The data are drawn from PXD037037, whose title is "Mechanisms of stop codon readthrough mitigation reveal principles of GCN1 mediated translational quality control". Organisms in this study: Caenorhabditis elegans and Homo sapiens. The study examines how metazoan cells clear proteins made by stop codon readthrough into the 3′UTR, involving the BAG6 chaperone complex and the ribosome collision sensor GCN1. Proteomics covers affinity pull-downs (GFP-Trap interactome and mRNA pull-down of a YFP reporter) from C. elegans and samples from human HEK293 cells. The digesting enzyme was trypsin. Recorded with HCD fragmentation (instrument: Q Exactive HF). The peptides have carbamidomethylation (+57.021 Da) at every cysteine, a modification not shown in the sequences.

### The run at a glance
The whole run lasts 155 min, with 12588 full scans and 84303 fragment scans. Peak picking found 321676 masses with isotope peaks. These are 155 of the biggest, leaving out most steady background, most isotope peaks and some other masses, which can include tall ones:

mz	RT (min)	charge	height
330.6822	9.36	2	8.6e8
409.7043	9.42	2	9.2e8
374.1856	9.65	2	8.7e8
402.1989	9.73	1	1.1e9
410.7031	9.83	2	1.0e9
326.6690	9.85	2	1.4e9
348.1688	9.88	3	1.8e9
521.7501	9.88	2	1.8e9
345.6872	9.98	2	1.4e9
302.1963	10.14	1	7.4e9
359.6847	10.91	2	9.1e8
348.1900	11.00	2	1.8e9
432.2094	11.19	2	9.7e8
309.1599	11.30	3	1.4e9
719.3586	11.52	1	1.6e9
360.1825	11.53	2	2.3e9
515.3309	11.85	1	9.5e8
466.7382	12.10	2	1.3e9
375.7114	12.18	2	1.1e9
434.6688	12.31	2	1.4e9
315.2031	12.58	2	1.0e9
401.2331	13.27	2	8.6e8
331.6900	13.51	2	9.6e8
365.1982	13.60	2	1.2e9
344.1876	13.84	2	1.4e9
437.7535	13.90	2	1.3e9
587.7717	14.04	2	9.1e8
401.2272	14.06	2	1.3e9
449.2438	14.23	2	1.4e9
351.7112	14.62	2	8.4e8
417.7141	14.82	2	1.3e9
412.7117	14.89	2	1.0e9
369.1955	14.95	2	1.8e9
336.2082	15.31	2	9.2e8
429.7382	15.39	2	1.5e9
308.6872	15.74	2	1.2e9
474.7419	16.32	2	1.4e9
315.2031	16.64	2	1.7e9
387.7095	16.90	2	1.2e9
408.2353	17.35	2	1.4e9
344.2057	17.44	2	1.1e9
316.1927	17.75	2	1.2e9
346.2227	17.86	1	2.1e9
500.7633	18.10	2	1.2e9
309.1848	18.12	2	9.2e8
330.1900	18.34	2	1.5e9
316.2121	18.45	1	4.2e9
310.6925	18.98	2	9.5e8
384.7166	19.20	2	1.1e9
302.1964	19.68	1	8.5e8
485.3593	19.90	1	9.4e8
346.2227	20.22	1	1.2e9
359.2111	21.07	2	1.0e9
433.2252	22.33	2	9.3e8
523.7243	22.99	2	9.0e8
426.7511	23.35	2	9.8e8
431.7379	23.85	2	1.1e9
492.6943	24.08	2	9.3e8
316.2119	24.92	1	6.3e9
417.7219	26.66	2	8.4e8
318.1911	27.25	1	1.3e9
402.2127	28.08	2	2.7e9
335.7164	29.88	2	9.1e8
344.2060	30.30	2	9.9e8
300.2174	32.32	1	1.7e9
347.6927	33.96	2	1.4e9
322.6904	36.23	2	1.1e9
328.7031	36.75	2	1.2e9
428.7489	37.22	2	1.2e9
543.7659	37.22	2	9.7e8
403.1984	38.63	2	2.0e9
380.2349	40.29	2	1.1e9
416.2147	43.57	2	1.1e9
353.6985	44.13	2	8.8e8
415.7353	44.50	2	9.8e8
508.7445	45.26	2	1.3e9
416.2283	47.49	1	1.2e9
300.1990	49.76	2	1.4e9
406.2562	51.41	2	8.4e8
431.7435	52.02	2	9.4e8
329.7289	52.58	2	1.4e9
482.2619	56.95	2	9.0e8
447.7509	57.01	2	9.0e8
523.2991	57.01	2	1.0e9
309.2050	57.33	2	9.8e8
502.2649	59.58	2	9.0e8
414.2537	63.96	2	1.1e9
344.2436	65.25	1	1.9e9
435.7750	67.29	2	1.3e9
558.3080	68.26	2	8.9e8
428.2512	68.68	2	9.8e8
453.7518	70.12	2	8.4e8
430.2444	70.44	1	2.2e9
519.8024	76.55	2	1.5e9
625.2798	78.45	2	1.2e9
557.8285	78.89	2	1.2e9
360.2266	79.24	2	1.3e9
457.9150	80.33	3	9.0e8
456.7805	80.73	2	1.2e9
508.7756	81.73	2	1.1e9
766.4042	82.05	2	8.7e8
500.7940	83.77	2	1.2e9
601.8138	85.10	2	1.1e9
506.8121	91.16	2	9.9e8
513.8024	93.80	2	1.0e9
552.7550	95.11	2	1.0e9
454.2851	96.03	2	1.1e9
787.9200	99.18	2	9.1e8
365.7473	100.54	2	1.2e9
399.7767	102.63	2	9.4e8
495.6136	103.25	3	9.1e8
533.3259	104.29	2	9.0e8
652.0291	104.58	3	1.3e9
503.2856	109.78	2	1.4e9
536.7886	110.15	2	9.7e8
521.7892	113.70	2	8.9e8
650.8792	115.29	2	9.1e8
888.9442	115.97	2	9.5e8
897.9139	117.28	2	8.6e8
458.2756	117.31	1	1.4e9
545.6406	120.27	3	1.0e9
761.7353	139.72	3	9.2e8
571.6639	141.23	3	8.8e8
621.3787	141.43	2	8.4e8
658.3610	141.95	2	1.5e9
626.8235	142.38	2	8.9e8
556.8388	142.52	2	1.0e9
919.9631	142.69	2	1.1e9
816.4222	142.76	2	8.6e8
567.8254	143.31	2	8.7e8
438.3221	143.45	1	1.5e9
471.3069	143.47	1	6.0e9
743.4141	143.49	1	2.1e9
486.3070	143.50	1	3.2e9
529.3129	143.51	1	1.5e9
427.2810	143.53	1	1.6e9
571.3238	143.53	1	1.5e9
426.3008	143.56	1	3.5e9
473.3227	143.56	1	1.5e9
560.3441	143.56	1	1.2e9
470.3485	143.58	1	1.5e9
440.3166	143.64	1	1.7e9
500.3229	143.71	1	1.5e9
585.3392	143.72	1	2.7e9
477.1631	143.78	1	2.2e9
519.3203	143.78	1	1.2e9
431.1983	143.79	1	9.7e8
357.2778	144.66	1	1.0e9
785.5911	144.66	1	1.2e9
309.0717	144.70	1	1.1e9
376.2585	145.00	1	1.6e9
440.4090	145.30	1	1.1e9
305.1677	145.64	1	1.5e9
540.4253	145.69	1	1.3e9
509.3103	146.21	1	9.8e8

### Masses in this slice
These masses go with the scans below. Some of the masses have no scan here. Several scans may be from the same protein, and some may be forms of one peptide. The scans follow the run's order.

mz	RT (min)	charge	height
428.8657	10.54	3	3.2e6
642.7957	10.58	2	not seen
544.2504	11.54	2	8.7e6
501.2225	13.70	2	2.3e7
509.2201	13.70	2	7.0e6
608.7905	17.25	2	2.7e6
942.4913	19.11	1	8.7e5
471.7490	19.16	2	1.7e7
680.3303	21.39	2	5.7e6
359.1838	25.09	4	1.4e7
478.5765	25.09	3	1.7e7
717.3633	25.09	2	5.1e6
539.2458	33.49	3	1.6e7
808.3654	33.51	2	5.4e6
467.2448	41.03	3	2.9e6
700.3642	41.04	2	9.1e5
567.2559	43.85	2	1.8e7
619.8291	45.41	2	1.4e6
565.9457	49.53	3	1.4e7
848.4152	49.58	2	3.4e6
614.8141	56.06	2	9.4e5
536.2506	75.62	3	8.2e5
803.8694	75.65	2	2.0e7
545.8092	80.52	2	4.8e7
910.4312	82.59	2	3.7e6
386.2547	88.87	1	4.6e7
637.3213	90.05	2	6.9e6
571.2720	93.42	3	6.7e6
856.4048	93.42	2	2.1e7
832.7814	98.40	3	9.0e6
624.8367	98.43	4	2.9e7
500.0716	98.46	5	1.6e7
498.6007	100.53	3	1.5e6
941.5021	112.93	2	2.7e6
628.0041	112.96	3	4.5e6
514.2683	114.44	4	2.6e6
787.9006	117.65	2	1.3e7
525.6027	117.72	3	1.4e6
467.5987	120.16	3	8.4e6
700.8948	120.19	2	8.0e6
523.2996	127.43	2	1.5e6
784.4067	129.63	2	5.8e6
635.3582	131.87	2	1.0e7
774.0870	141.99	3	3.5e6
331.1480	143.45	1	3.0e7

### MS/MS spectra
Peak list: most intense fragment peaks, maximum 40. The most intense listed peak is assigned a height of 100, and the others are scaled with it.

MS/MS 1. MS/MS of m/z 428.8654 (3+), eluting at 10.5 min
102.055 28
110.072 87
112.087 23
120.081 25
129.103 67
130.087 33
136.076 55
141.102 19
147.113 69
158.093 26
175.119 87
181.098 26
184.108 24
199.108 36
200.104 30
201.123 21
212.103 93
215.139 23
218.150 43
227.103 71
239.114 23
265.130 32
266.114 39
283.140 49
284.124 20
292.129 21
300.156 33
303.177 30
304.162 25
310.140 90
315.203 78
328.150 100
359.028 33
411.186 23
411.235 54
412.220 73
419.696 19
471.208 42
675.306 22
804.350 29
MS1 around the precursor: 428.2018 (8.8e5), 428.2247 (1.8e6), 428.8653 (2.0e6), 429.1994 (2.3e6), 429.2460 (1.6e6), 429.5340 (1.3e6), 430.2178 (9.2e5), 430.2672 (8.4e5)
Fragment ions:
| m/z | ion |
|---|---|
| 175.119 | y1 +R |
| 303.177 | y2 +Q |
| 675.306 | y5 +QDE |
| 804.350 | y6 +E |
| 471.208 | y7^2+ +H |
| 158.093 | y1-17 |
| 215.139 | a2 |
| 102.055 | imm. E |
| 110.072 | imm. H |
| 112.087 | imm. R-17 |
Rank 1: IETHEQDEQR
Reliability: confident, 99%
Could also be: none
From: FYVE-type domain-containing protein (aka-1, H2KZI9)

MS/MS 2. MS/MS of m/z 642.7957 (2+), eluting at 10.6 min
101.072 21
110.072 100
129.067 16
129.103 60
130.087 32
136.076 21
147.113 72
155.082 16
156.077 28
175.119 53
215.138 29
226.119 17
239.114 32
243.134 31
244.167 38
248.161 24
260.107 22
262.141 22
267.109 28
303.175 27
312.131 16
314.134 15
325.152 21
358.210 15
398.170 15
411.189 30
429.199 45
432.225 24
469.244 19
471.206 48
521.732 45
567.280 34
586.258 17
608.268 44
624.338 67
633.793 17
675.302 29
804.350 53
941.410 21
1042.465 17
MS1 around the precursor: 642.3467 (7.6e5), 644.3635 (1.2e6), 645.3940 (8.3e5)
Same neutral mass as scan 1, in a different charge state and at about the same time. The peaks in common include that scan's y1, y2, y5, y6 and y7^2+.
Fragment ions:
| m/z | ion |
|---|---|
| 175.119 | y1 +R |
| 303.175 | y2 +Q |
| 432.225 | y3 +E |
| 675.302 | y5 +QD |
| 804.350 | y6 +E |
| 941.410 | y7 +H |
| 471.206 | y7^2+ |
| 1042.465 | y8 +T |
| 521.732 | y8^2+ |
| 586.258 | y9^2+ +E |
| 243.134 | b2 +IE |
| 215.138 | a2 |
| 633.793 | prec-18^2+ |
| 101.072 | imm. Q |
| 110.072 | imm. H |
Rank 1: IETHEQDEQR
Reliability: confident, 99%
Could also be: none
From: FYVE-type domain-containing protein (aka-1, H2KZI9)

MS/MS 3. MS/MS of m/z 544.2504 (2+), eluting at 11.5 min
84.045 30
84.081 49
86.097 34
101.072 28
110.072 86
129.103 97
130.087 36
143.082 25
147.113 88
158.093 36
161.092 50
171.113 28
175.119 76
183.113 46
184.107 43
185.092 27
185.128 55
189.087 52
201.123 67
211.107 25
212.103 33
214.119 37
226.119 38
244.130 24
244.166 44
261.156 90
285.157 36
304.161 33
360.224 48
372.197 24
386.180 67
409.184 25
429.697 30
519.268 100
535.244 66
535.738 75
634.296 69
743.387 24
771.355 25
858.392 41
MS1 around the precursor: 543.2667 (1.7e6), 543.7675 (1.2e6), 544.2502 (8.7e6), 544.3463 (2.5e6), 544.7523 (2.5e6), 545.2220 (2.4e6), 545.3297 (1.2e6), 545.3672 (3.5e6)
Fragment ions:
| m/z | ion |
|---|---|
| 175.119 | y1 +R |
| 519.268 | y4 +GTW |
| 634.296 | y5 +D |
| 771.355 | y6 +H |
| 386.180 | y6^2+ |
| 858.392 | y7 +S |
| 429.697 | y7^2+ |
| 158.093 | y1-17 |
| 212.103 | b2-18 |
| 101.072 | a1 |
| 535.244 | prec-18^2+ |
| 535.738 | prec-17^2+ |
| 84.045 | imm. Q-17 |
| 110.072 | imm. H |
Rank 1: QTSHDGTWR
Reliability: confident, 99%
Could also be: none
From: Disks large homolog 1 (dlg-1, G5ECY0)

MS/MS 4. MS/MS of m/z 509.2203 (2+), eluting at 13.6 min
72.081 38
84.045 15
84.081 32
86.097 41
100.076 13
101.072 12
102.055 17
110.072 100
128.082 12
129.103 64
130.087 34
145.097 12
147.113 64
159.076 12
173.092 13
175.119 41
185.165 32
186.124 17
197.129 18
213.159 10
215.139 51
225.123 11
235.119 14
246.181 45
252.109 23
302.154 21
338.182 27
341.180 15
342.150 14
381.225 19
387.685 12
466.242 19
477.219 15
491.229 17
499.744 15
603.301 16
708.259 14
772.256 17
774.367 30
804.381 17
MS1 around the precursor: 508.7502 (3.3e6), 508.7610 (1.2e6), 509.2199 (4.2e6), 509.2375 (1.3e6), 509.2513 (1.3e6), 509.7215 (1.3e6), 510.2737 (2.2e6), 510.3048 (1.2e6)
Fragment ions:
| m/z | ion |
|---|---|
| 147.113 | y1 +K |
| 246.181 | y2 +V |
| 252.109 | b2 +HN |
| 772.256 | b6 |
| 129.103 | y1-18 |
| 130.087 | y1-17 |
| 708.259 | b6-64 |
| 477.219 | prec-64^2+ |
| 72.081 | imm. V |
| 84.045 | imm. E-18 |
| 84.081 | imm. K-17 |
| 102.055 | imm. E |
| 110.072 | imm. H |
Rank 1: HNM(+15.99)EEDVK
Reliability: fairly confident, 90%
Could also be: none
From: Disks large homolog 1 (dlg-1, G5ECY0)

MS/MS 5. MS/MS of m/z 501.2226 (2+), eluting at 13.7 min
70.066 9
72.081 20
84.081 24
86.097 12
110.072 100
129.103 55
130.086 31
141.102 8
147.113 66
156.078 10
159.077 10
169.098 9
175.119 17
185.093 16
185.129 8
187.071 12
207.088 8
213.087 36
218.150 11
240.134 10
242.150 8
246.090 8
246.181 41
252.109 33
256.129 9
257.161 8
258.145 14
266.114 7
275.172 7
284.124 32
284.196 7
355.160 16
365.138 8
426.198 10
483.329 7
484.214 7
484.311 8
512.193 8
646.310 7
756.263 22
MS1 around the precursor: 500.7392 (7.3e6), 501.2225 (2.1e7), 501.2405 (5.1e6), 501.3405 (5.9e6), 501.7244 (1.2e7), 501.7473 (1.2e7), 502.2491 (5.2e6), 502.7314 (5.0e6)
Compared with scan 4, this peptide measures about 16.00 Da lighter. Recurring here: scan 4's b2, y1 and y2. Moved by the same mass: scan 4's b6 to 756.263.
Fragment ions:
| m/z | ion |
|---|---|
| 147.113 | y1 +K |
| 246.181 | y2 +V |
| 252.109 | b2 +HN |
| 512.193 | b4 +ME |
| 756.263 | b6 +ED |
| 129.103 | y1-18 |
| 130.086 | y1-17 |
| 365.138 | b3-18 |
| 246.090 | internal-NM |
| 72.081 | imm. V |
| 84.081 | imm. K-17 |
| 110.072 | imm. H |
Rank 1: HNMEEDVK
Reliability: confident, 99%
Could also be: none
From: Disks large homolog 1 (dlg-1, G5ECY0)

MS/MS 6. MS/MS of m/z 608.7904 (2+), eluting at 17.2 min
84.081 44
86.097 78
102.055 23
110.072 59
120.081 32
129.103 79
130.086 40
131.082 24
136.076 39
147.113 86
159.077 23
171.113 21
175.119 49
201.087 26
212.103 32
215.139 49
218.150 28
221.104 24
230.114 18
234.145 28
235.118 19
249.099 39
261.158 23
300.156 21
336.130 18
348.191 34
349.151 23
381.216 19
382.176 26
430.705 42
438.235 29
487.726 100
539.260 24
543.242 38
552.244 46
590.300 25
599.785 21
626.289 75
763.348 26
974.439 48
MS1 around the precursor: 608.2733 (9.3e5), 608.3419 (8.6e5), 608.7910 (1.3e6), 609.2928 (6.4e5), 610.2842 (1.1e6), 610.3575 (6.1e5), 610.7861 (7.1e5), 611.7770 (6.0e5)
Fragment ions:
| m/z | ion |
|---|---|
| 175.119 | y1 +R |
| 539.260 | y4 +YNS |
| 626.289 | y5 +S |
| 763.348 | y6 +H |
| 382.176 | y6^2+ |
| 430.705 | y7^2+ +P |
| 974.439 | y9 +GG |
| 487.726 | y9^2+ |
| 552.244 | y10^2+ +E |
| 300.156 | b3 +LEG |
| 543.242 | y10-18^2+ |
| 215.139 | a2 |
| 599.785 | prec-18^2+ |
| 212.103 | internal-GGP |
| 235.118 | internal-PH |
| 86.097 | imm. L/I |
| 102.055 | imm. E |
| 110.072 | imm. H |
| 136.076 | imm. Y |
Rank 1: LEGGPHSYNSR
Reliability: confident, 99%
Could also be: none
From: Disks large homolog 1 (dlg-1, G5ECY0)

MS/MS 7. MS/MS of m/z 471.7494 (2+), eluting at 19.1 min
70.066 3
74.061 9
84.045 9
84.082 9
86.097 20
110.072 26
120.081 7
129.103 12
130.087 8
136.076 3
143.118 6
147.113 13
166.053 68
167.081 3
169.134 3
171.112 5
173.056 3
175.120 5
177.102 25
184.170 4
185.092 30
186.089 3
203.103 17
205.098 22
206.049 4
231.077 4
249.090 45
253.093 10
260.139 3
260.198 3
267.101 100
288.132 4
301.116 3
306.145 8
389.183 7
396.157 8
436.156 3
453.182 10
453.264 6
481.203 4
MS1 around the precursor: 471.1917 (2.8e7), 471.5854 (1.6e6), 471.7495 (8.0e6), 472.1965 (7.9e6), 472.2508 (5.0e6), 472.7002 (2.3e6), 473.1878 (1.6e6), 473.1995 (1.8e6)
Fragment ions:
| m/z | ion |
|---|---|
| 147.113 | y1 +K |
| 260.198 | y2 +L |
| 253.093 | b2 +HD |
| 481.203 | b4 +VE |
| 129.103 | y1-18 |
| 130.087 | y1-17 |
| 74.061 | imm. T |
| 84.045 | imm. E-18 |
| 84.082 | imm. K-17 |
| 86.097 | imm. L/I |
| 110.072 | imm. H |
Rank 1: HDVETTLK
Reliability: confident, 99%
Could also be: none
From: Myosin-3 (myo-3, P12844)

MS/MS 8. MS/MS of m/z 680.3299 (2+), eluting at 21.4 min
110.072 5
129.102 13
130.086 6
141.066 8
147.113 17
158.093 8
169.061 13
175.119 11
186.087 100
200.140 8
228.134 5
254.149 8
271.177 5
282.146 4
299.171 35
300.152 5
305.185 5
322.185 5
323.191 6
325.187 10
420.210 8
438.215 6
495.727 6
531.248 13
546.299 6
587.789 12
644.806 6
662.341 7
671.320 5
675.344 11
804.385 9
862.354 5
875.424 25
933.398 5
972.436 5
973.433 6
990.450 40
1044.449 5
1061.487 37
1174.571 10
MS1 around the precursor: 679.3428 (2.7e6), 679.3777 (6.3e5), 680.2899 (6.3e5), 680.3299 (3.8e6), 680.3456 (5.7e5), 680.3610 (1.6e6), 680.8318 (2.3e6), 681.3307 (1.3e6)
Fragment ions:
| m/z | ion |
|---|---|
| 147.113 | y1 +K |
| 546.299 | y4 +RNE |
| 675.344 | y5 +E |
| 804.385 | y6 +E |
| 875.424 | y7 +A |
| 438.215 | y7^2+ |
| 990.450 | y8 +D |
| 495.727 | y8^2+ |
| 1061.487 | y9 +A |
| 531.248 | y9^2+ |
| 1174.571 | y10 +L |
| 587.789 | y10^2+ |
| 644.806 | y11^2+ +N |
| 186.087 | b2 +AN |
| 299.171 | b3 +L |
| 129.102 | y1-18 |
| 130.086 | y1-17 |
| 972.436 | y8-18 |
| 169.061 | b2-17 |
| 282.146 | b3-17 |
| 158.093 | a2 |
| 271.177 | a3 |
| 671.320 | prec-18^2+ |
| 200.140 | internal-NL-28 |
| 228.134 | internal-NL |
| 973.433 | y8-18 13C |
Rank 1: ANLADAEERNEK
Reliability: confident, 99%
Could also be: none
From: Myosin-3 (myo-3, P12844)

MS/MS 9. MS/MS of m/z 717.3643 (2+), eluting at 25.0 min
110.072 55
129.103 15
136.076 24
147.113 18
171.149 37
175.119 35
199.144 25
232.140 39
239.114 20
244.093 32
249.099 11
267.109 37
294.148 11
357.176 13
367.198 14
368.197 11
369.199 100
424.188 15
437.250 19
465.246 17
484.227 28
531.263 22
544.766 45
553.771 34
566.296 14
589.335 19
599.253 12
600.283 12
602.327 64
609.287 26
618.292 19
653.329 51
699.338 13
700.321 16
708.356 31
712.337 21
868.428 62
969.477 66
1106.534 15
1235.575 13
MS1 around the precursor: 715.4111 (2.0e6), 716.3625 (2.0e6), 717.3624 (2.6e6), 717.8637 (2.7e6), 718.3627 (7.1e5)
Fragment ions:
| m/z | ion |
|---|---|
| 175.119 | y1 +R |
| 232.140 | y2 +G |
| 369.199 | y3 +H |
| 484.227 | y4 +D |
| 599.253 | y5 +D |
| 712.337 | y6 +I |
| 868.428 | y8 +GV |
| 969.477 | y9 +T |
| 1106.534 | y10 +H |
| 553.771 | y10^2+ |
| 1235.575 | y11 +E |
| 618.292 | y11^2+ |
| 199.144 | b2 +VV |
| 465.246 | b4 +EH |
| 566.296 | b5 +T |
| 544.766 | y10-18^2+ |
| 609.287 | y11-18^2+ |
| 171.149 | a2 |
| 437.250 | a4 |
| 708.356 | prec-18^2+ |
| 239.114 | internal-HT |
| 249.099 | internal-EH-18 |
| 267.109 | internal-EH |
| 110.072 | imm. H |
Rank 1: VVEHTGVIDDHGR
Reliability: confident, 99%
Could also be: none
From: Disks large homolog 1 (dlg-1, G5ECY0)

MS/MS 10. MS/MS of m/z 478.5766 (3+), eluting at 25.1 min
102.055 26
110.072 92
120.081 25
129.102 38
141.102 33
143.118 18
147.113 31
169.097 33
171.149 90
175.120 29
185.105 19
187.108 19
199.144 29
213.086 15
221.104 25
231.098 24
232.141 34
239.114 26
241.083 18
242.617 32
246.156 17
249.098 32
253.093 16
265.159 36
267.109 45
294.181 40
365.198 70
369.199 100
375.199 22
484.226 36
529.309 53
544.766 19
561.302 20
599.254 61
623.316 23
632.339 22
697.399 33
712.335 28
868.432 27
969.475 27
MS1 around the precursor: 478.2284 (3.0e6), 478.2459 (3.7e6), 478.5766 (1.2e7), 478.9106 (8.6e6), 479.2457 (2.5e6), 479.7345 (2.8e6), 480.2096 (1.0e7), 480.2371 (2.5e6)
The same neutral mass as scan 9, in a different charge state and at about the same time. Shared peaks include that scan's y1, y2, y3, y4, y5, y6, y8 and y9.
Fragment ions:
| m/z | ion |
|---|---|
| 175.120 | y1 +R |
| 232.141 | y2 +G |
| 369.199 | y3 +H |
| 185.105 | y3^2+ |
| 484.226 | y4 +D |
| 242.617 | y4^2+ |
| 599.254 | y5 +D |
| 712.335 | y6 +I |
| 868.432 | y8 +GV |
| 969.475 | y9 +T |
| 199.144 | b2 +VV |
| 623.316 | b6 |
| 544.766 | y10-18^2+ |
| 171.149 | a2 |
| 221.104 | internal-HT-18 |
| 239.114 | internal-HT |
| 249.098 | internal-EH-18 |
| 253.093 | internal-DH |
| 267.109 | internal-EH |
| 102.055 | imm. E |
| 110.072 | imm. H |
Rank 1: VVEHTGVIDDHGR
Reliability: confident, 99%
Could also be: none
From: Disks large homolog 1 (dlg-1, G5ECY0)

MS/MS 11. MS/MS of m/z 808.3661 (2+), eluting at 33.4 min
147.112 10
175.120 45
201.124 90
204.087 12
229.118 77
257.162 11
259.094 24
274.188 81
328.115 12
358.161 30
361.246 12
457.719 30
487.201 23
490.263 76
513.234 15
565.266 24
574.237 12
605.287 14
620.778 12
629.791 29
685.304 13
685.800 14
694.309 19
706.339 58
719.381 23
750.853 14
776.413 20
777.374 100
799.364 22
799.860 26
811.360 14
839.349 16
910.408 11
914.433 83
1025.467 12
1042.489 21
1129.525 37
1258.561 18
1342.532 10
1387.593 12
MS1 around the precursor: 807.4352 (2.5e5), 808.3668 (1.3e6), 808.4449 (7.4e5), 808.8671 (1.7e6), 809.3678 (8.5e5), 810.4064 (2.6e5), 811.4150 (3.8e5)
Fragment ions:
| m/z | ion |
|---|---|
| 175.120 | y1 +R |
| 274.188 | y2 +V |
| 490.263 | y4 +SE |
| 605.287 | y5 +D |
| 706.339 | y6 +T |
| 777.374 | y7 +A |
| 914.433 | y8 +H |
| 457.719 | y8^2+ |
| 1042.489 | y9 +Q |
| 1129.525 | y10 +S |
| 565.266 | y10^2+ |
| 1258.561 | y11 +E |
| 629.791 | y11^2+ |
| 1387.593 | y12 +E |
| 694.309 | y12^2+ |
| 750.853 | y13^2+ +L |
| 229.118 | b2 +DL |
| 358.161 | b3 +E |
| 487.201 | b4 +E |
| 574.237 | b5 +S |
| 839.349 | b7 +QH |
| 1342.532 | b12 |
| 257.162 | y2-17 |
| 1025.467 | y9-17 |
| 513.234 | y9-17^2+ |
| 620.778 | y11-18^2+ |
| 685.304 | y12-18^2+ |
| 685.800 | y12-17^2+ |
| 201.124 | a2 |
| 811.360 | a7 |
| 799.364 | prec-18^2+ |
| 799.860 | prec-17^2+ |
| 259.094 | internal-EE |
Rank 1: DLEESQHATDSEVR
Reliability: confident, 99%
Could also be: none
From: Myosin-3 (myo-3, P12844)

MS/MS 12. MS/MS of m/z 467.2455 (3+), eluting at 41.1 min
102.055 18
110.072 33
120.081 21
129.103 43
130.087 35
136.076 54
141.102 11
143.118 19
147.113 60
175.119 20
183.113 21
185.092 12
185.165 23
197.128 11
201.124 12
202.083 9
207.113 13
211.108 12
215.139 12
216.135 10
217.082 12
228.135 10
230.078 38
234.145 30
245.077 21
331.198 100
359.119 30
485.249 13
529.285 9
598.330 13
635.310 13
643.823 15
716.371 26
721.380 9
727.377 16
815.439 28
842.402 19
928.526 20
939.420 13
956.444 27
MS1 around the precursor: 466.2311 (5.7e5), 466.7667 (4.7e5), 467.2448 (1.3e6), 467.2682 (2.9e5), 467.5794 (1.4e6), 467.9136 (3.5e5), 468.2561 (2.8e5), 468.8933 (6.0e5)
Fragment ions:
| m/z | ion |
|---|---|
| 147.113 | y1 +K |
| 234.145 | y2 +S |
| 331.198 | y3 +P |
| 716.371 | y6 +NRD |
| 815.439 | y7 +V |
| 928.526 | y8 +L |
| 529.285 | y9^2+ +E |
| 643.823 | y11^2+ +ND |
| 228.135 | b2 +IN |
| 129.103 | y1-18 |
| 130.087 | y1-17 |
| 216.135 | y2-18 |
| 635.310 | y11-17^2+ |
| 211.108 | b2-17 |
| 185.092 | internal-PS |
| 202.083 | internal-ND-28 |
| 217.082 | internal-DE-28 |
| 230.078 | internal-ND |
| 245.077 | internal-DE |
| 359.119 | internal-NDE |
| 485.249 | internal-VNRD |
| 102.055 | imm. E |
Rank 1: INDELVNRDPSK
Reliability: confident, 99%
Could also be: none
From: Disks large homolog 1 (dlg-1, G5ECY0)

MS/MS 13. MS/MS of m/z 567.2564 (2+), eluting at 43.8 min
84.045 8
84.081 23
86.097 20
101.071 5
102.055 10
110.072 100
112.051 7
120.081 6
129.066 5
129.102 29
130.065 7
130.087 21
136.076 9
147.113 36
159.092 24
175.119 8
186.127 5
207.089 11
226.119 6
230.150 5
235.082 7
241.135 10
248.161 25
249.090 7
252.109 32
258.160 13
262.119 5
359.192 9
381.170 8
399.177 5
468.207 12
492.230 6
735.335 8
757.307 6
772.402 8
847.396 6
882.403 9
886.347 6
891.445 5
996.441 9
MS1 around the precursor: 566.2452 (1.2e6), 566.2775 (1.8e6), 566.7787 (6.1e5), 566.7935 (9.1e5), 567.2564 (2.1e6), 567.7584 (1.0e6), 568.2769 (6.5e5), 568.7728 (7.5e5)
Fragment ions:
| m/z | ion |
|---|---|
| 147.113 | y1 +K |
| 248.161 | y2 +T |
| 492.230 | y4 +DE |
| 735.335 | y6 +GW |
| 882.403 | y7 +F |
| 996.441 | y8 +N |
| 252.109 | b2 +HN |
| 399.177 | b3 +F |
| 757.307 | b6 +GWD |
| 886.347 | b7 +E |
| 129.102 | y1-18 |
| 130.087 | y1-17 |
| 230.150 | y2-18 |
| 359.192 | y3-18 |
| 235.082 | b2-17 |
| 381.170 | b3-18 |
| 262.119 | internal-NF |
| 84.045 | imm. E-18 |
| 84.081 | imm. K-17 |
| 102.055 | imm. E |
| 110.072 | imm. H |
| 120.081 | imm. F |
| 159.092 | imm. W |
Rank 1: HNFGWDETK
Reliability: confident, 99%
Could also be: none
From: ZP domain-containing protein (CELE_F54F7.2, Q20789)

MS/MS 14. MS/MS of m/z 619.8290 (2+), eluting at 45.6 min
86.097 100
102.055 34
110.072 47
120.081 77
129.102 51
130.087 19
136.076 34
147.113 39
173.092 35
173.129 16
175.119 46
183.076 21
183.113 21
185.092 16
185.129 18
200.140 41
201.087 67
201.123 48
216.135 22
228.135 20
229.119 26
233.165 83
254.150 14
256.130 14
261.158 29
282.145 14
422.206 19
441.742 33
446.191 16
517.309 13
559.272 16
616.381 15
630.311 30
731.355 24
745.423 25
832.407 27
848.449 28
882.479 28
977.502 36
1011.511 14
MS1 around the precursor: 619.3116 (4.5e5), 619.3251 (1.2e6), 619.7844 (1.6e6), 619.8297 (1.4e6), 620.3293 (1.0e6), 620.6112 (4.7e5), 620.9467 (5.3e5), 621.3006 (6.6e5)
Fragment ions:
| m/z | ion |
|---|---|
| 175.119 | y1 +R |
| 616.381 | y5 |
| 745.423 | y6 +E |
| 882.479 | y7 +H |
| 441.742 | y7^2+ |
| 1011.511 | y8 +E |
| 228.135 | b2 +NL |
| 200.140 | a2 |
| 86.097 | imm. L/I |
| 102.055 | imm. E |
| 110.072 | imm. H |
Rank 1: NLEHENTILR
Reliability: confident, 99%
Could also be: none
From: Myosin-3 (myo-3, P12844)

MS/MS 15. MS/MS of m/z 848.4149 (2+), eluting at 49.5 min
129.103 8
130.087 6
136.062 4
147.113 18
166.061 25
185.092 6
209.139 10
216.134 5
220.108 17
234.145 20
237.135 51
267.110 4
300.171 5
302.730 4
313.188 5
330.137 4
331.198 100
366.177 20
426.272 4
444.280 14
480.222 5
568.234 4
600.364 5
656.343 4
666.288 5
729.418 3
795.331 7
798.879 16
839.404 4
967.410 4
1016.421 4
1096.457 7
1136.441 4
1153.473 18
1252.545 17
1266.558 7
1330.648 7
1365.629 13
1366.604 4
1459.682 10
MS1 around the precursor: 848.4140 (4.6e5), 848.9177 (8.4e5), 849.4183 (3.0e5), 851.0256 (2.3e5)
Fragment ions:
| m/z | ion |
|---|---|
| 147.113 | y1 +K |
| 234.145 | y2 +S |
| 331.198 | y3 +P |
| 444.280 | y4 +I |
| 600.364 | y6 +GV |
| 729.418 | y7 +E |
| 1330.648 | y13 |
| 1459.682 | y14 +E |
| 798.879 | y15^2+ +H |
| 237.135 | b2 +VH |
| 366.177 | b3 +E |
| 480.222 | b4 +N |
| 666.288 | b6 +GE |
| 795.331 | b7 +E |
| 967.410 | b9 +TA |
| 1096.457 | b10 +E |
| 1153.473 | b11 +G |
| 1252.545 | b12 +V |
| 1365.629 | b13 +I |
| 129.103 | y1-18 |
| 130.087 | y1-17 |
| 216.134 | y2-18 |
| 313.188 | y3-18 |
| 426.272 | y4-18 |
| 1136.441 | b11-17 |
| 568.234 | b11-18^2+ |
| 209.139 | a2 |
| 839.404 | prec-18^2+ |
| 185.092 | internal-PS |
| 267.110 | internal-HE |
Rank 1: VHENGEETAEGVIPSK
Reliability: confident, 99%
Could also be: none
From: Disks large homolog 1 (dlg-1, G5ECY0)

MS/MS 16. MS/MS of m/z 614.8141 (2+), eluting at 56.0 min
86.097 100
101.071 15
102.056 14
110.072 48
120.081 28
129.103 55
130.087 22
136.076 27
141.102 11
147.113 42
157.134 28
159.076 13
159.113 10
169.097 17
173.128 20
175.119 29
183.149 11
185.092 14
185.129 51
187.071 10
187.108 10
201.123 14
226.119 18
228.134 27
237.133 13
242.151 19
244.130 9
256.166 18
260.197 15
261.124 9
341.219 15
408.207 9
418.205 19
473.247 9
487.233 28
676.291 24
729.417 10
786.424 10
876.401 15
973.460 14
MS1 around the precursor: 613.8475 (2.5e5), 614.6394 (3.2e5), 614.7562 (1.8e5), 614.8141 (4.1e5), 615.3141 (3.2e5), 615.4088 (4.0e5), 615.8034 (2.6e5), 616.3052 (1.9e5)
Fragment ions:
| m/z | ion |
|---|---|
| 147.113 | y1 +K |
| 676.291 | y7 |
| 876.401 | y9 +SI |
| 973.460 | y10 +P |
| 487.233 | y10^2+ |
| 185.129 | b2 +IA |
| 256.166 | b3 +A |
| 129.103 | y1-18 |
| 130.087 | y1-17 |
| 244.130 | y2-17 |
| 157.134 | a2 |
| 141.102 | internal-AP-28 |
| 159.076 | internal-GE-28 |
| 169.097 | internal-AP |
| 173.128 | internal-SI-28 |
| 185.092 | internal-PS |
| 187.071 | internal-GE |
| 201.123 | internal-SI |
| 86.097 | imm. L/I |
| 102.056 | imm. E |
Rank 1: IAAPSIGEDGGNK
Reliability: fairly confident, 90%
Could also be: none
From: Replication stress response regulator SDE2 (sde-2, G5EC45)

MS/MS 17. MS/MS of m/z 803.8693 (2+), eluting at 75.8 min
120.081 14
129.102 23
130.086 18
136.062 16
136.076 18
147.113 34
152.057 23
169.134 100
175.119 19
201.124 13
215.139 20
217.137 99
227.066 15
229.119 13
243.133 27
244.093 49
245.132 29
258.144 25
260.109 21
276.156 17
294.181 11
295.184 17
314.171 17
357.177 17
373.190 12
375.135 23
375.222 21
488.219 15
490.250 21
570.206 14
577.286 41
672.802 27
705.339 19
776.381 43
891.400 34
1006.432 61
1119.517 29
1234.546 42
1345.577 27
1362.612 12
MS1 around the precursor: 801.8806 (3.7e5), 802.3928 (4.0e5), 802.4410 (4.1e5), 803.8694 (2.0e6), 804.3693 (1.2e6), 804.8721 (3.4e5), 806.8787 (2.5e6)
Fragment ions:
| m/z | ion |
|---|---|
| 147.113 | y1 +K |
| 276.156 | y2 +E |
| 375.222 | y3 +V |
| 490.250 | y4 +D |
| 577.286 | y5 +S |
| 705.339 | y6 +Q |
| 776.381 | y7 +A |
| 891.400 | y8 +D |
| 1006.432 | y9 +D |
| 1119.517 | y10 +L |
| 1234.546 | y11 +D |
| 1362.612 | y12 +Q |
| 245.132 | b2 +LM |
| 373.190 | b3 +Q |
| 488.219 | b4 +D |
| 129.102 | y1-18 |
| 130.086 | y1-17 |
| 258.144 | y2-18 |
| 1345.577 | y12-17 |
| 672.802 | y12-18^2+ |
| 217.137 | a2 |
| 201.124 | internal-DL-28 |
| 229.119 | internal-DL |
| 244.093 | internal-QD |
| 260.109 | internal-MQ |
| 357.177 | internal-QDL |
| 375.135 | internal-MQD |
Rank 1: LMQDLDDAQSDVEK
Reliability: confident, 99%
Could also be: none
From: Myosin-3 (myo-3, P12844)

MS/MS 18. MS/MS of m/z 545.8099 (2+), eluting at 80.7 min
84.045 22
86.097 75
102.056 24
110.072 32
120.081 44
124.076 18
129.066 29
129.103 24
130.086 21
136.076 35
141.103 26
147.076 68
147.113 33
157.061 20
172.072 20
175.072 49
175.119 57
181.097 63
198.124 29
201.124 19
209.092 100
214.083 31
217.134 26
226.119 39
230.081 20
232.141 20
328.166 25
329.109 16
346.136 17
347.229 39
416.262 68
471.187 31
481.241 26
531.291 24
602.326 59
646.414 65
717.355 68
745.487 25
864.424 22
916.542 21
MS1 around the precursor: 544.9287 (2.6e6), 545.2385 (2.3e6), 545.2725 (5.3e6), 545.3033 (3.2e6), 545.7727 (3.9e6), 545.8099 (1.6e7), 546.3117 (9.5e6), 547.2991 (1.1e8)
Fragment ions:
| m/z | ion |
|---|---|
| 147.113 | y1 +K |
| 347.229 | y3 +SL |
| 646.414 | y6 +VSL |
| 745.487 | y7 +V |
| 916.542 | y9 +GN |
| 175.072 | b2 +SS |
| 346.136 | b4 +GN |
| 129.103 | y1-18 |
| 130.086 | y1-17 |
| 157.061 | b2-18 |
| 214.083 | b3-18 |
| 329.109 | b4-17 |
| 147.076 | a2 |
| 86.097 | imm. L/I |
Rank 1: SSGNVVSLSLK
Reliability: confident, 99%
Could also be: none
From: Disks large homolog 1 (dlg-1, G5ECY0)

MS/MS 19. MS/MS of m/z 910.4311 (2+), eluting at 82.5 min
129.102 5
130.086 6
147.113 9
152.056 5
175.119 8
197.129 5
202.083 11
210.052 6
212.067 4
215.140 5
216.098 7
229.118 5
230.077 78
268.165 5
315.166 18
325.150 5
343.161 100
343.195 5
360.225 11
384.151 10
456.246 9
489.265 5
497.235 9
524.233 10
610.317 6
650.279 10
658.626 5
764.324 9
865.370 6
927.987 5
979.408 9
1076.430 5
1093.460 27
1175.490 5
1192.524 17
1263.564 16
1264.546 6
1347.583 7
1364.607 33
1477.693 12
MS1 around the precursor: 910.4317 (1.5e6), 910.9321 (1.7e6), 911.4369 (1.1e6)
Fragment ions:
| m/z | ion |
|---|---|
| 147.113 | y1 +K |
| 360.225 | y3 +NV |
| 489.265 | y4 +E |
| 764.324 | y6 +N(+0.98)C |
| 865.370 | y7 +T |
| 979.408 | y8 +N |
| 1093.460 | y9 +N |
| 1192.524 | y10 +V |
| 1263.564 | y11 +A |
| 1364.607 | y12 +T |
| 1477.693 | y13 +I |
| 230.077 | b2 +ND |
| 343.161 | b3 +I |
| 456.246 | b4 +I |
| 129.102 | y1-18 |
| 130.086 | y1-17 |
| 343.195 | y3-17 |
| 1076.430 | y9-17 |
| 1175.490 | y10-17 |
| 1347.583 | y12-17 |
| 212.067 | b2-18 |
| 325.150 | b3-18 |
| 610.317 | b6-18 |
| 202.083 | a2 |
| 315.166 | a3 |
| 197.129 | internal-IT-18 |
| 215.140 | internal-IT |
| 216.098 | internal-NT |
| 229.118 | internal-DI |
Rank 1: NDIITAVNNTN(+0.98)CENVK
Reliability: tentative, 55%
Could also be: NDIITAVNNTNCEN(+0.98)VK - doubtful, 25%; none of these - doubtful, 20%
The doubt is over which residue is modified.
From: Disks large homolog 1 (dlg-1, G5ECY0), if the peptide is right

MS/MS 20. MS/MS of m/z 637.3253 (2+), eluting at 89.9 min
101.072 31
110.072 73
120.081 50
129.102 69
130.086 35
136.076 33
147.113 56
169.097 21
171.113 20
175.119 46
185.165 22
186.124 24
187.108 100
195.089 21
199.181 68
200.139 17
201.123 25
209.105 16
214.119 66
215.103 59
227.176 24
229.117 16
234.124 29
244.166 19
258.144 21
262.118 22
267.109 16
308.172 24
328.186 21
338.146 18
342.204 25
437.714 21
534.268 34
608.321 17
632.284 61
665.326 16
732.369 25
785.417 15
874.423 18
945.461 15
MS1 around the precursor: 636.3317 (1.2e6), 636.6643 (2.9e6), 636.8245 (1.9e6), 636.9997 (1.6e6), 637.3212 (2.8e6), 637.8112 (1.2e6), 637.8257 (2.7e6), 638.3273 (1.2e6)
Fragment ions:
| m/z | ion |
|---|---|
| 147.113 | y1 +K |
| 608.321 | y4 +WFQ |
| 874.423 | y6 +HE |
| 437.714 | y6^2+ |
| 945.461 | y7 +A |
| 215.103 | b2 +DV |
| 328.186 | b3 +I |
| 665.326 | b6 +AHE |
| 129.102 | y1-18 |
| 130.086 | y1-17 |
| 258.144 | y2-17 |
| 187.108 | a2 |
| 338.146 | internal-AHE |
| 101.072 | imm. Q |
| 110.072 | imm. H |
| 120.081 | imm. F |
Rank 1: DVIAHEWFQK selected as M+1
Reliability: confident, 99%
Could also be: none
From: 5'-AMP-activated protein kinase catalytic subunit alpha-2 (aak-2, Q95ZQ4)

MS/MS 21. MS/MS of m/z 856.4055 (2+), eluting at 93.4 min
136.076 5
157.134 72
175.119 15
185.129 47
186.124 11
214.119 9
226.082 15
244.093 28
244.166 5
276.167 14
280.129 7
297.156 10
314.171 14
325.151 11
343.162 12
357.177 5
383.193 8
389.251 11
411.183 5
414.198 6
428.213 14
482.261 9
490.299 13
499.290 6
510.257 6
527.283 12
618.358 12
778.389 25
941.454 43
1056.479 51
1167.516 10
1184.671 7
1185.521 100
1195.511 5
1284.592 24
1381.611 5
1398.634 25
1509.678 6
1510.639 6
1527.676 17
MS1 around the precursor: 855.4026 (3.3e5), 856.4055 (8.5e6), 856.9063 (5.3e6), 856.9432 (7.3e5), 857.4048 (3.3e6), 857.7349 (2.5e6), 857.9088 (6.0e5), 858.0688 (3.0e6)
Fragment ions:
| m/z | ion |
|---|---|
| 175.119 | y1 +R |
| 276.167 | y2 +T |
| 389.251 | y3 +L |
| 490.299 | y4 +T |
| 618.358 | y5 +Q |
| 778.389 | y6 +C |
| 941.454 | y7 +Y |
| 1056.479 | y8 +D |
| 1185.521 | y9 +E |
| 1284.592 | y10 +V |
| 1398.634 | y11 +N |
| 1527.676 | y12 +E |
| 185.129 | b2 +AI |
| 314.171 | b3 +E |
| 428.213 | b4 +N |
| 527.283 | b5 +V |
| 1167.516 | y9-18 |
| 1381.611 | y11-17 |
| 1509.678 | y12-18 |
| 1510.639 | y12-17 |
| 411.183 | b4-17 |
| 510.257 | b5-17 |
| 157.134 | a2 |
| 499.290 | a5 |
| 186.124 | internal-NV-28 |
| 214.119 | internal-NV |
| 226.082 | internal-EN-18 |
| 244.093 | internal-EN |
| 325.151 | internal-ENV-18 |
| 343.162 | internal-ENV |
| 357.177 | internal-IEN |
| 136.076 | imm. Y |
Rank 1: AIENVEDYCQTLTR
Reliability: confident, 99%
Could also be: none
From: Disks large homolog 1 (dlg-1, G5ECY0)

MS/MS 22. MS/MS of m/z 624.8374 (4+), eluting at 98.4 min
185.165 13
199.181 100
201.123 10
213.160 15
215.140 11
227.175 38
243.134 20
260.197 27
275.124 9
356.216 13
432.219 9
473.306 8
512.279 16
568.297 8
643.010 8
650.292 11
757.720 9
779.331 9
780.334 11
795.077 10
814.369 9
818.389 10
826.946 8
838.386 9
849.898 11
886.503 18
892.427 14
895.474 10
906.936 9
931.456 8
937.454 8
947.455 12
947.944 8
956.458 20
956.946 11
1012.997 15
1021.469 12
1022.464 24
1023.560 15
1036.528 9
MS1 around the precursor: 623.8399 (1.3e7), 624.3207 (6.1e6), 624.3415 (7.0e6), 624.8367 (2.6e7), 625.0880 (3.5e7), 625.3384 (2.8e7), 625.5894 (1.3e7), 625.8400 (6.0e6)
Fragment ions:
| m/z | ion |
|---|---|
| 260.197 | y2 +LK |
| 473.306 | y4 +NV |
| 886.503 | y8 |
| 1023.560 | y9 +H |
| 512.279 | y9^2+ |
| 826.946 | y15^2+ |
| 895.474 | y16^2+ +H |
| 643.010 | y17^3+ +H |
| 795.077 | y21^3+ |
| 227.175 | b2 +IL |
| 356.216 | b3 +E |
| 931.456 | b8 |
| 1012.997 | y18-17^2+ |
| 199.181 | a2 |
| 185.165 | internal-VL-28 |
| 201.123 | internal-SL |
| 213.160 | internal-VL |
| 215.140 | internal-LE-28 |
| 243.134 | internal-LE |
| 275.124 | internal-HH |
Rank 1: ILEVDHHSLINTTHENAVNVLK
Reliability: confident, 99%
Could also be: none
From: Disks large homolog 1 (dlg-1, G5ECY0)

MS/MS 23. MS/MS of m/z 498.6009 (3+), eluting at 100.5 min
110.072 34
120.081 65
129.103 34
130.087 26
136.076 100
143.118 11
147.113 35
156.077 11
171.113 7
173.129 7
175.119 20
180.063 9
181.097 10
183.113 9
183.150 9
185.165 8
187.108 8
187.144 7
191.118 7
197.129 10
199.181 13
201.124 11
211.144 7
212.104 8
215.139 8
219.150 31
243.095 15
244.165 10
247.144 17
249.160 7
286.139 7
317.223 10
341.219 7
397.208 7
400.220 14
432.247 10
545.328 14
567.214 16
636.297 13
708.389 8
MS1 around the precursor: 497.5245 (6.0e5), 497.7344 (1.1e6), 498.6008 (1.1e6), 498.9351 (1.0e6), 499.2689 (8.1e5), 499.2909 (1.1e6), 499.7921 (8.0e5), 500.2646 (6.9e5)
Fragment ions: no ion series assigned
Rank 1: no confident match

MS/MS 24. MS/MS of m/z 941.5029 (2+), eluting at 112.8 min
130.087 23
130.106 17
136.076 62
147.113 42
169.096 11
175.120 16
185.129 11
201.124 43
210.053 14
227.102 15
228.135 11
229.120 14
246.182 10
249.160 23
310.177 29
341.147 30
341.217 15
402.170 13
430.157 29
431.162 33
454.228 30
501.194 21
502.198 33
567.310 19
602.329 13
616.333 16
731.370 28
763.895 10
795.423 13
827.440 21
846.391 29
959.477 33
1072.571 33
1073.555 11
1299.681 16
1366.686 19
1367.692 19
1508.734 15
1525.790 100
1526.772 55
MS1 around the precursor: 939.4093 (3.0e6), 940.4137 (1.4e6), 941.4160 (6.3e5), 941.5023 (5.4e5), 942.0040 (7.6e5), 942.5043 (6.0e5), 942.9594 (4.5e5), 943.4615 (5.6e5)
Fragment ions:
| m/z | ion |
|---|---|
| 147.113 | y1 +K |
| 246.182 | y2 +V |
| 602.329 | y5 +QNN |
| 731.370 | y6 +E |
| 846.391 | y7 +D |
| 959.477 | y8 +L |
| 1072.571 | y9 +L |
| 1299.681 | y11 +NL |
| 1525.790 | y13 +PE |
| 827.440 | y14^2+ +K |
| 229.120 | b2 +DL |
| 130.087 | y1-17 |
| 1508.734 | y13-17 |
| 567.310 | b10-18^2+ |
| 201.124 | a2 |
| 227.102 | internal-PE |
| 228.135 | internal-NL |
| 341.147 | internal-PEN |
| 341.217 | internal-NLL |
| 454.228 | internal-PENL |
Rank 1: DLKPENLLLDEQNNVK
Reliability: confident, 99%
Could also be: none
From: 5'-AMP-activated protein kinase catalytic subunit alpha-2 (aak-2, Q95ZQ4)

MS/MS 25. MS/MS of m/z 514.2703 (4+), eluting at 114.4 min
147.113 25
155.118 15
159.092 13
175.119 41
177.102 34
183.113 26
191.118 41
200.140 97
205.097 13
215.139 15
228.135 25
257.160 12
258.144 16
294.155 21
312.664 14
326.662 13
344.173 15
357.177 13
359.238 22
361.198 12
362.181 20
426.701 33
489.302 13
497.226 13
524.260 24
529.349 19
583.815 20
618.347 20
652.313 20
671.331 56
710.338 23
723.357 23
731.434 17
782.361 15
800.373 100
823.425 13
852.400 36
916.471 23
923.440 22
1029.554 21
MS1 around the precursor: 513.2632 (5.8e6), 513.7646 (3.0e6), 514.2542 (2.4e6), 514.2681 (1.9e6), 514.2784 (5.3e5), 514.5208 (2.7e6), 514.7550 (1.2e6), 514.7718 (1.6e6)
Fragment ions:
| m/z | ion |
|---|---|
| 147.113 | y1 +K |
| 489.302 | y4 +TLQ |
| 618.347 | y5 +E |
| 731.434 | y6 +L |
| 652.313 | b6 |
| 326.662 | b6^2+ |
| 723.357 | b7 +A |
| 362.181 | b7^2+ |
| 852.400 | b8 +E |
| 426.701 | b8^2+ |
| 257.160 | y2-18 |
| 258.144 | y2-17 |
| 710.338 | b13-17^2+ |
Rank 1: RHGDSVAELTEQLETLQK
Reliability: fairly confident, 90%
Could also be: none
From: Myosin-3 (myo-3, P12844)
Probably co-isolated: NLEFYWR/2 at m/z 514.25, with y1 175.119, b2 228.135, b3 357.177, y2 361.198, y3 524.260, y4 671.331, y5 800.373

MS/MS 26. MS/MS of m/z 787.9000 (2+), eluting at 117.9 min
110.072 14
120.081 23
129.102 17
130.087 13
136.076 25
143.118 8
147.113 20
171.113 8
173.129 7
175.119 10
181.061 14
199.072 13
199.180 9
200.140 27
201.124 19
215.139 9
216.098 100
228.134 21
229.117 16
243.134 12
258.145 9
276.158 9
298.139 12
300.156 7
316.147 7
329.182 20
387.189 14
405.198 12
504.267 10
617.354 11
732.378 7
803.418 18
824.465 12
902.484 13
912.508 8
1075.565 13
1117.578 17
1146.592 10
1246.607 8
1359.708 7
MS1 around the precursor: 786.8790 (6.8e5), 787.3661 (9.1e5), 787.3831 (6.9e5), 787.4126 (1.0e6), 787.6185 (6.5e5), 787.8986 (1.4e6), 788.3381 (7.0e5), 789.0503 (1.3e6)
Fragment ions:
| m/z | ion |
|---|---|
| 147.113 | y1 +K |
| 276.158 | y2 +E |
| 405.198 | y3 +E |
| 504.267 | y4 +V |
| 617.354 | y5 +L |
| 732.378 | y6 +D |
| 803.418 | y7 +A |
| 902.484 | y8 +V |
| 1117.578 | y10 +SQ |
| 1246.607 | y11 +E |
| 1359.708 | y12 +L |
| 216.098 | b2 +SQ |
| 329.182 | b3 +L |
| 129.102 | y1-18 |
| 130.087 | y1-17 |
| 258.145 | y2-18 |
| 387.189 | y3-18 |
| 199.072 | b2-17 |
| 143.118 | internal-VA-28 |
| 171.113 | internal-VA |
| 200.140 | internal-QV-28 |
| 201.124 | internal-DL-28 |
| 215.139 | internal-LE-28 |
| 228.134 | internal-QV |
| 229.117 | internal-DL |
| 243.134 | internal-LE |
| 300.156 | internal-ADL |
Rank 1: SQLESQVADLVEEK
Reliability: confident, 99%
Could also be: none
From: Myosin-3 (myo-3, P12844)

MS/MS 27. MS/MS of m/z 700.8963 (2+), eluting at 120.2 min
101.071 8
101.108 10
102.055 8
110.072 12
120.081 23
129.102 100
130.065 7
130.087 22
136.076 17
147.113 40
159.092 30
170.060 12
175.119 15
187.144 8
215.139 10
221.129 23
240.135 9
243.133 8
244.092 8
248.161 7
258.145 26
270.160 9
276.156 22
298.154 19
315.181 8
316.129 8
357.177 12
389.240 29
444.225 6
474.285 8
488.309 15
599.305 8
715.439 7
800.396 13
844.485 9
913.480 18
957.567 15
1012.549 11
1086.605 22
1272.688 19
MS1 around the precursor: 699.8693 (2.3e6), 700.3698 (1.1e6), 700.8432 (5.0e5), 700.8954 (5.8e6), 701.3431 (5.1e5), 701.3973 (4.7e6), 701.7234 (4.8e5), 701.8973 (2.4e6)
Fragment ions:
| m/z | ion |
|---|---|
| 147.113 | y1 +K |
| 276.156 | y2 +E |
| 389.240 | y3 +L |
| 488.309 | y4 +V |
| 715.439 | y6 +NI |
| 844.485 | y7 +E |
| 957.567 | y8 +L |
| 1086.605 | y9 +E |
| 1272.688 | y10 +W |
| 315.181 | b2 +KW |
| 444.225 | b3 +E |
| 800.396 | b6 +LEN |
| 913.480 | b7 +I |
| 1012.549 | b8 +V |
| 129.102 | y1-18 |
| 130.087 | y1-17 |
| 258.145 | y2-18 |
| 298.154 | b2-17 |
| 101.108 | a1 |
| 215.139 | internal-EL-28 |
| 243.133 | internal-EL |
| 244.092 | internal-EN |
| 316.129 | internal-WE |
| 357.177 | internal-LEN |
| 102.055 | imm. E |
| 159.092 | imm. W |
Rank 1: KWELENIVLEK
Reliability: confident, 99%
Could also be: none
From: Disks large homolog 1 (dlg-1, G5ECY0)

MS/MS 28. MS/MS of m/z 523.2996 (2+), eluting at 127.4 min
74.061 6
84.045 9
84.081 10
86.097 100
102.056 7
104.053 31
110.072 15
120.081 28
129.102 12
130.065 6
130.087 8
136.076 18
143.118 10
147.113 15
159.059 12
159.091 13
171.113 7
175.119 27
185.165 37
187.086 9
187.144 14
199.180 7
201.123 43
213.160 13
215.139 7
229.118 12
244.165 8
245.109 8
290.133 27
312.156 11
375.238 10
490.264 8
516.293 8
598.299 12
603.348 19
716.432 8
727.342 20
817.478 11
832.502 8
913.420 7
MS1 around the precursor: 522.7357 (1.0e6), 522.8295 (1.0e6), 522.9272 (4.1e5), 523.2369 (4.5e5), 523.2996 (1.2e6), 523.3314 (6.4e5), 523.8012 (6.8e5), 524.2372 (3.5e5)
Fragment ions:
| m/z | ion |
|---|---|
| 175.119 | y1 +R |
| 375.238 | y3 +LS |
| 490.264 | y4 +D |
| 603.348 | y5 +I |
| 716.432 | y6 +I |
| 817.478 | y7 +T |
| 229.118 | b2 +DL |
| 312.156 | b3-18 |
| 201.123 | a2 |
| 74.061 | imm. T |
| 86.097 | imm. L/I |
Rank 1: DLTIIDLSR
Reliability: confident, 99%
Could also be: none
From: Protein flightless-1 homolog (fli-1, P34268)

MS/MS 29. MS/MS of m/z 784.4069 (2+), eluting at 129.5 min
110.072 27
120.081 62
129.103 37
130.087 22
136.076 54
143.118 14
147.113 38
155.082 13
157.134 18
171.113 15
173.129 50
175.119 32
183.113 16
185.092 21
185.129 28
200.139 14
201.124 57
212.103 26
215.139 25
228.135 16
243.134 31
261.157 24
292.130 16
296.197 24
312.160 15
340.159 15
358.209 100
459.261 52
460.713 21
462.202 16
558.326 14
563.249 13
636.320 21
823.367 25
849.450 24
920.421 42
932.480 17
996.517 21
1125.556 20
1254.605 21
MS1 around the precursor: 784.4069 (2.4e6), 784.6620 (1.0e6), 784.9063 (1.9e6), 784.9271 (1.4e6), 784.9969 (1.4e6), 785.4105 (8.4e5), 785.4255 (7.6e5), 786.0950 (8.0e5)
Fragment ions:
| m/z | ion |
|---|---|
| 147.113 | y1 +K |
| 261.157 | y2 +N |
| 358.209 | y3 +P |
| 459.261 | y4 +T |
| 558.326 | y5 +V |
| 849.450 | y7 +YQ |
| 996.517 | y8 +F |
| 1125.556 | y9 +E |
| 1254.605 | y10 +E |
| 201.124 | b2 +LS |
| 129.103 | y1-18 |
| 130.087 | y1-17 |
| 183.113 | b2-18 |
| 296.197 | b3-18 |
| 173.129 | a2 |
| 200.139 | internal-QV-28 |
| 212.103 | internal-PN |
| 215.139 | internal-IE-28 |
| 228.135 | internal-QV |
| 243.134 | internal-IE |
| 292.130 | internal-YQ |
| 120.081 | imm. F |
| 136.076 | imm. Y |
Rank 1: LSIEEFYQVTPNK
Reliability: confident, 99%
Could also be: none
From: 5'-AMP-activated protein kinase catalytic subunit alpha-2 (aak-2, Q95ZQ4)

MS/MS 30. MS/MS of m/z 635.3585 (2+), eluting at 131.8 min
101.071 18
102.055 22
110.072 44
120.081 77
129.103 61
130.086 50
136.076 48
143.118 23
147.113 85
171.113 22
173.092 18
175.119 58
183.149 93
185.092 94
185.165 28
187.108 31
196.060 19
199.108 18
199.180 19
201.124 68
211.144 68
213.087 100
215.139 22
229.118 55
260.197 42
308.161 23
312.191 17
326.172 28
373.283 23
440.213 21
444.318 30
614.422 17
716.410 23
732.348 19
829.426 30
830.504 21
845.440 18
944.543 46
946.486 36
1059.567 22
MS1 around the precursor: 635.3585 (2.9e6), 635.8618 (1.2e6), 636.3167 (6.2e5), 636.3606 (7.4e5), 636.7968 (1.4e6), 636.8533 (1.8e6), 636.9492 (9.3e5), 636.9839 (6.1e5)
Fragment ions:
| m/z | ion |
|---|---|
| 147.113 | y1 +K |
| 260.197 | y2 +L |
| 373.283 | y3 +L |
| 444.318 | y4 +A |
| 614.422 | y6 +AV |
| 830.504 | y8 +DT |
| 944.543 | y9 +N |
| 213.087 | b2 +DP |
| 326.172 | b3 +L |
| 440.213 | b4 +N |
| 129.103 | y1-18 |
| 130.086 | y1-17 |
| 308.161 | b3-18 |
| 185.092 | a2 |
Rank 1: DPLNDTAVALLK
Reliability: confident, 99%
Could also be: none
From: Myosin-3 (myo-3, P12844)

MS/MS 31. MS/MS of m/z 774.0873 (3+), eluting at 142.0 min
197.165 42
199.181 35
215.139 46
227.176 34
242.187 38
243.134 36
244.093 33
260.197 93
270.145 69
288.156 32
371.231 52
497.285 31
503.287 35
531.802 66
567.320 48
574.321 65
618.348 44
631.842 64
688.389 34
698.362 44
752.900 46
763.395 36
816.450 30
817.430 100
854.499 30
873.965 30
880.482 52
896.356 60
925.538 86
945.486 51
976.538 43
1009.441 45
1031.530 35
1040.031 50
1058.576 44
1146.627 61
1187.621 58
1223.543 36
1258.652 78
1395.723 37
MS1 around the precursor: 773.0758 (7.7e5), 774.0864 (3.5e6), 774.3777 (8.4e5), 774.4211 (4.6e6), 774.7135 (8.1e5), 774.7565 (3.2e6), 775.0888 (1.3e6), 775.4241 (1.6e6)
Fragment ions:
| m/z | ion |
|---|---|
| 260.197 | y2 +LK |
| 503.287 | y4 +NE |
| 574.321 | y5 +A |
| 816.450 | y7 +EI |
| 945.486 | y8 +E |
| 1058.576 | y9 +L |
| 1187.621 | y10 +E |
| 1258.652 | y11 +A |
| 1395.723 | y12 +H |
| 698.362 | y12^2+ |
| 1040.031 | y19^2+ |
| 242.187 | b2 +KL |
| 371.231 | b3 +E |
| 854.499 | b8 |
| 925.538 | b9 +A |
| 531.802 | b10^2+ +H |
| 567.320 | b11^2+ +A |
| 631.842 | b12^2+ +E |
| 688.389 | b13^2+ +L |
| 752.900 | b14^2+ +E |
| 817.430 | b15^2+ +E |
| 873.965 | b16^2+ +I |
| 1031.530 | y19-17^2+ |
| 270.145 | b5-18^2+ |
| 199.181 | internal-LL-28 |
| 215.139 | internal-LE-28 |
| 227.176 | internal-LL |
| 243.134 | internal-LE |
| 244.093 | internal-NE |
Rank 1: KLEGELLAAHAELEEIANELK
Reliability: confident, 99%
Could also be: none
From: Myosin-3 (myo-3, P12844)

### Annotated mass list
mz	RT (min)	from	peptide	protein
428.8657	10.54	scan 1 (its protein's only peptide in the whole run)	IETHEQDEQR	aka-1 (rests on one peptide)
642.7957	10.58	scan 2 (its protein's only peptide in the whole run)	IETHEQDEQR	aka-1 (rests on one peptide)
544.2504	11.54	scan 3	QTSHDGTWR	dlg-1
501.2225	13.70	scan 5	HNMEEDVK	dlg-1
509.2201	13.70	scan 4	HNM(+15.99)EEDVK	dlg-1
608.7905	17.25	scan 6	LEGGPHSYNSR	dlg-1
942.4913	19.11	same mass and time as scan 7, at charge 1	HDVETTLK	myo-3
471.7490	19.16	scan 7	HDVETTLK	myo-3
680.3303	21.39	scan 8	ANLADAEERNEK	myo-3
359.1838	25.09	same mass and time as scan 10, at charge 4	VVEHTGVIDDHGR	dlg-1
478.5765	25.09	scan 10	VVEHTGVIDDHGR	dlg-1
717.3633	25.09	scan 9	VVEHTGVIDDHGR	dlg-1
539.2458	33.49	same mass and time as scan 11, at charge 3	DLEESQHATDSEVR	myo-3
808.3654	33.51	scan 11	DLEESQHATDSEVR	myo-3
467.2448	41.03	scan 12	INDELVNRDPSK	dlg-1
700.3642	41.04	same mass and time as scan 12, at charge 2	INDELVNRDPSK	dlg-1
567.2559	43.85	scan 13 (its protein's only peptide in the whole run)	HNFGWDETK	ZP domain-containing protein (Q20789) (rests on one peptide)
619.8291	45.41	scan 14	NLEHENTILR	myo-3
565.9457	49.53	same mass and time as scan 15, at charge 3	VHENGEETAEGVIPSK	dlg-1
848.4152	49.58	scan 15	VHENGEETAEGVIPSK	dlg-1
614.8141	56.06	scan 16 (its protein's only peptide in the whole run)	IAAPSIGEDGGNK	sde-2 (rests on one peptide)
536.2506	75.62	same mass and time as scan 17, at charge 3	LMQDLDDAQSDVEK	myo-3
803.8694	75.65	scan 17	LMQDLDDAQSDVEK	myo-3
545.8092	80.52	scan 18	SSGNVVSLSLK	dlg-1
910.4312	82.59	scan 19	NDIITAVNNTN(+0.98)CENVK (uncertain)	dlg-1, if the peptide is right
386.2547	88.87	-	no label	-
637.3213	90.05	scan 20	DVIAHEWFQK selected as M+1	aak-2
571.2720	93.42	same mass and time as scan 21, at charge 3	AIENVEDYCQTLTR	dlg-1
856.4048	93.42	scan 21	AIENVEDYCQTLTR	dlg-1
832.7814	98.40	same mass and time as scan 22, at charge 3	ILEVDHHSLINTTHENAVNVLK	dlg-1
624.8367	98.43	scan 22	ILEVDHHSLINTTHENAVNVLK	dlg-1
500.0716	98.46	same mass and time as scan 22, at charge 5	ILEVDHHSLINTTHENAVNVLK	dlg-1
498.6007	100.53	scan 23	no label	-
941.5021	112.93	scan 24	DLKPENLLLDEQNNVK	aak-2
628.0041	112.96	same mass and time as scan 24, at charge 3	DLKPENLLLDEQNNVK	aak-2
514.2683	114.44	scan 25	RHGDSVAELTEQLETLQK	myo-3
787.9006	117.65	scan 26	SQLESQVADLVEEK	myo-3
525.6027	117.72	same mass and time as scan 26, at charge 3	SQLESQVADLVEEK	myo-3
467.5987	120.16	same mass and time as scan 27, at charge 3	KWELENIVLEK	dlg-1
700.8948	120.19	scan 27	KWELENIVLEK	dlg-1
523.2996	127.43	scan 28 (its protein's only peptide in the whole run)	DLTIIDLSR	fli-1 (rests on one peptide)
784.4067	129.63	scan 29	LSIEEFYQVTPNK	aak-2
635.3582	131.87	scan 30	DPLNDTAVALLK	myo-3
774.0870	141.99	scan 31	KLEGELLAAHAELEEIANELK	myo-3
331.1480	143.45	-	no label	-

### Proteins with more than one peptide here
- Scans 3, 4, 5, 6, 9, 10, 12, 15, 18, 21, 22 and 27: 10 peptides of Disks large homolog 1 (dlg-1, G5ECY0). These scans cover residues 12-25, 82-92, 159-167, 184-207, 276-286, 413-434, 668-683, 782-793 and 821-828 of its 967 residues. Scan 19 may belong here too.
- Scans 7, 8, 11, 14, 17, 25, 26, 30 and 31: 9 peptides of Myosin-3 (myo-3, P12844). These scans cover residues 604-615, 884-897, 909-920, 1087-1094, 1208-1225, 1240-1253, 1348-1357, 1434-1447 and 1742-1762 of its 1969 residues.
- Scans 20, 24 and 29: 3 peptides of 5'-AMP-activated protein kinase catalytic subunit alpha-2 (aak-2, Q95ZQ4). These scans cover residues 210-225, 332-341 and 413-425 of its 626 residues.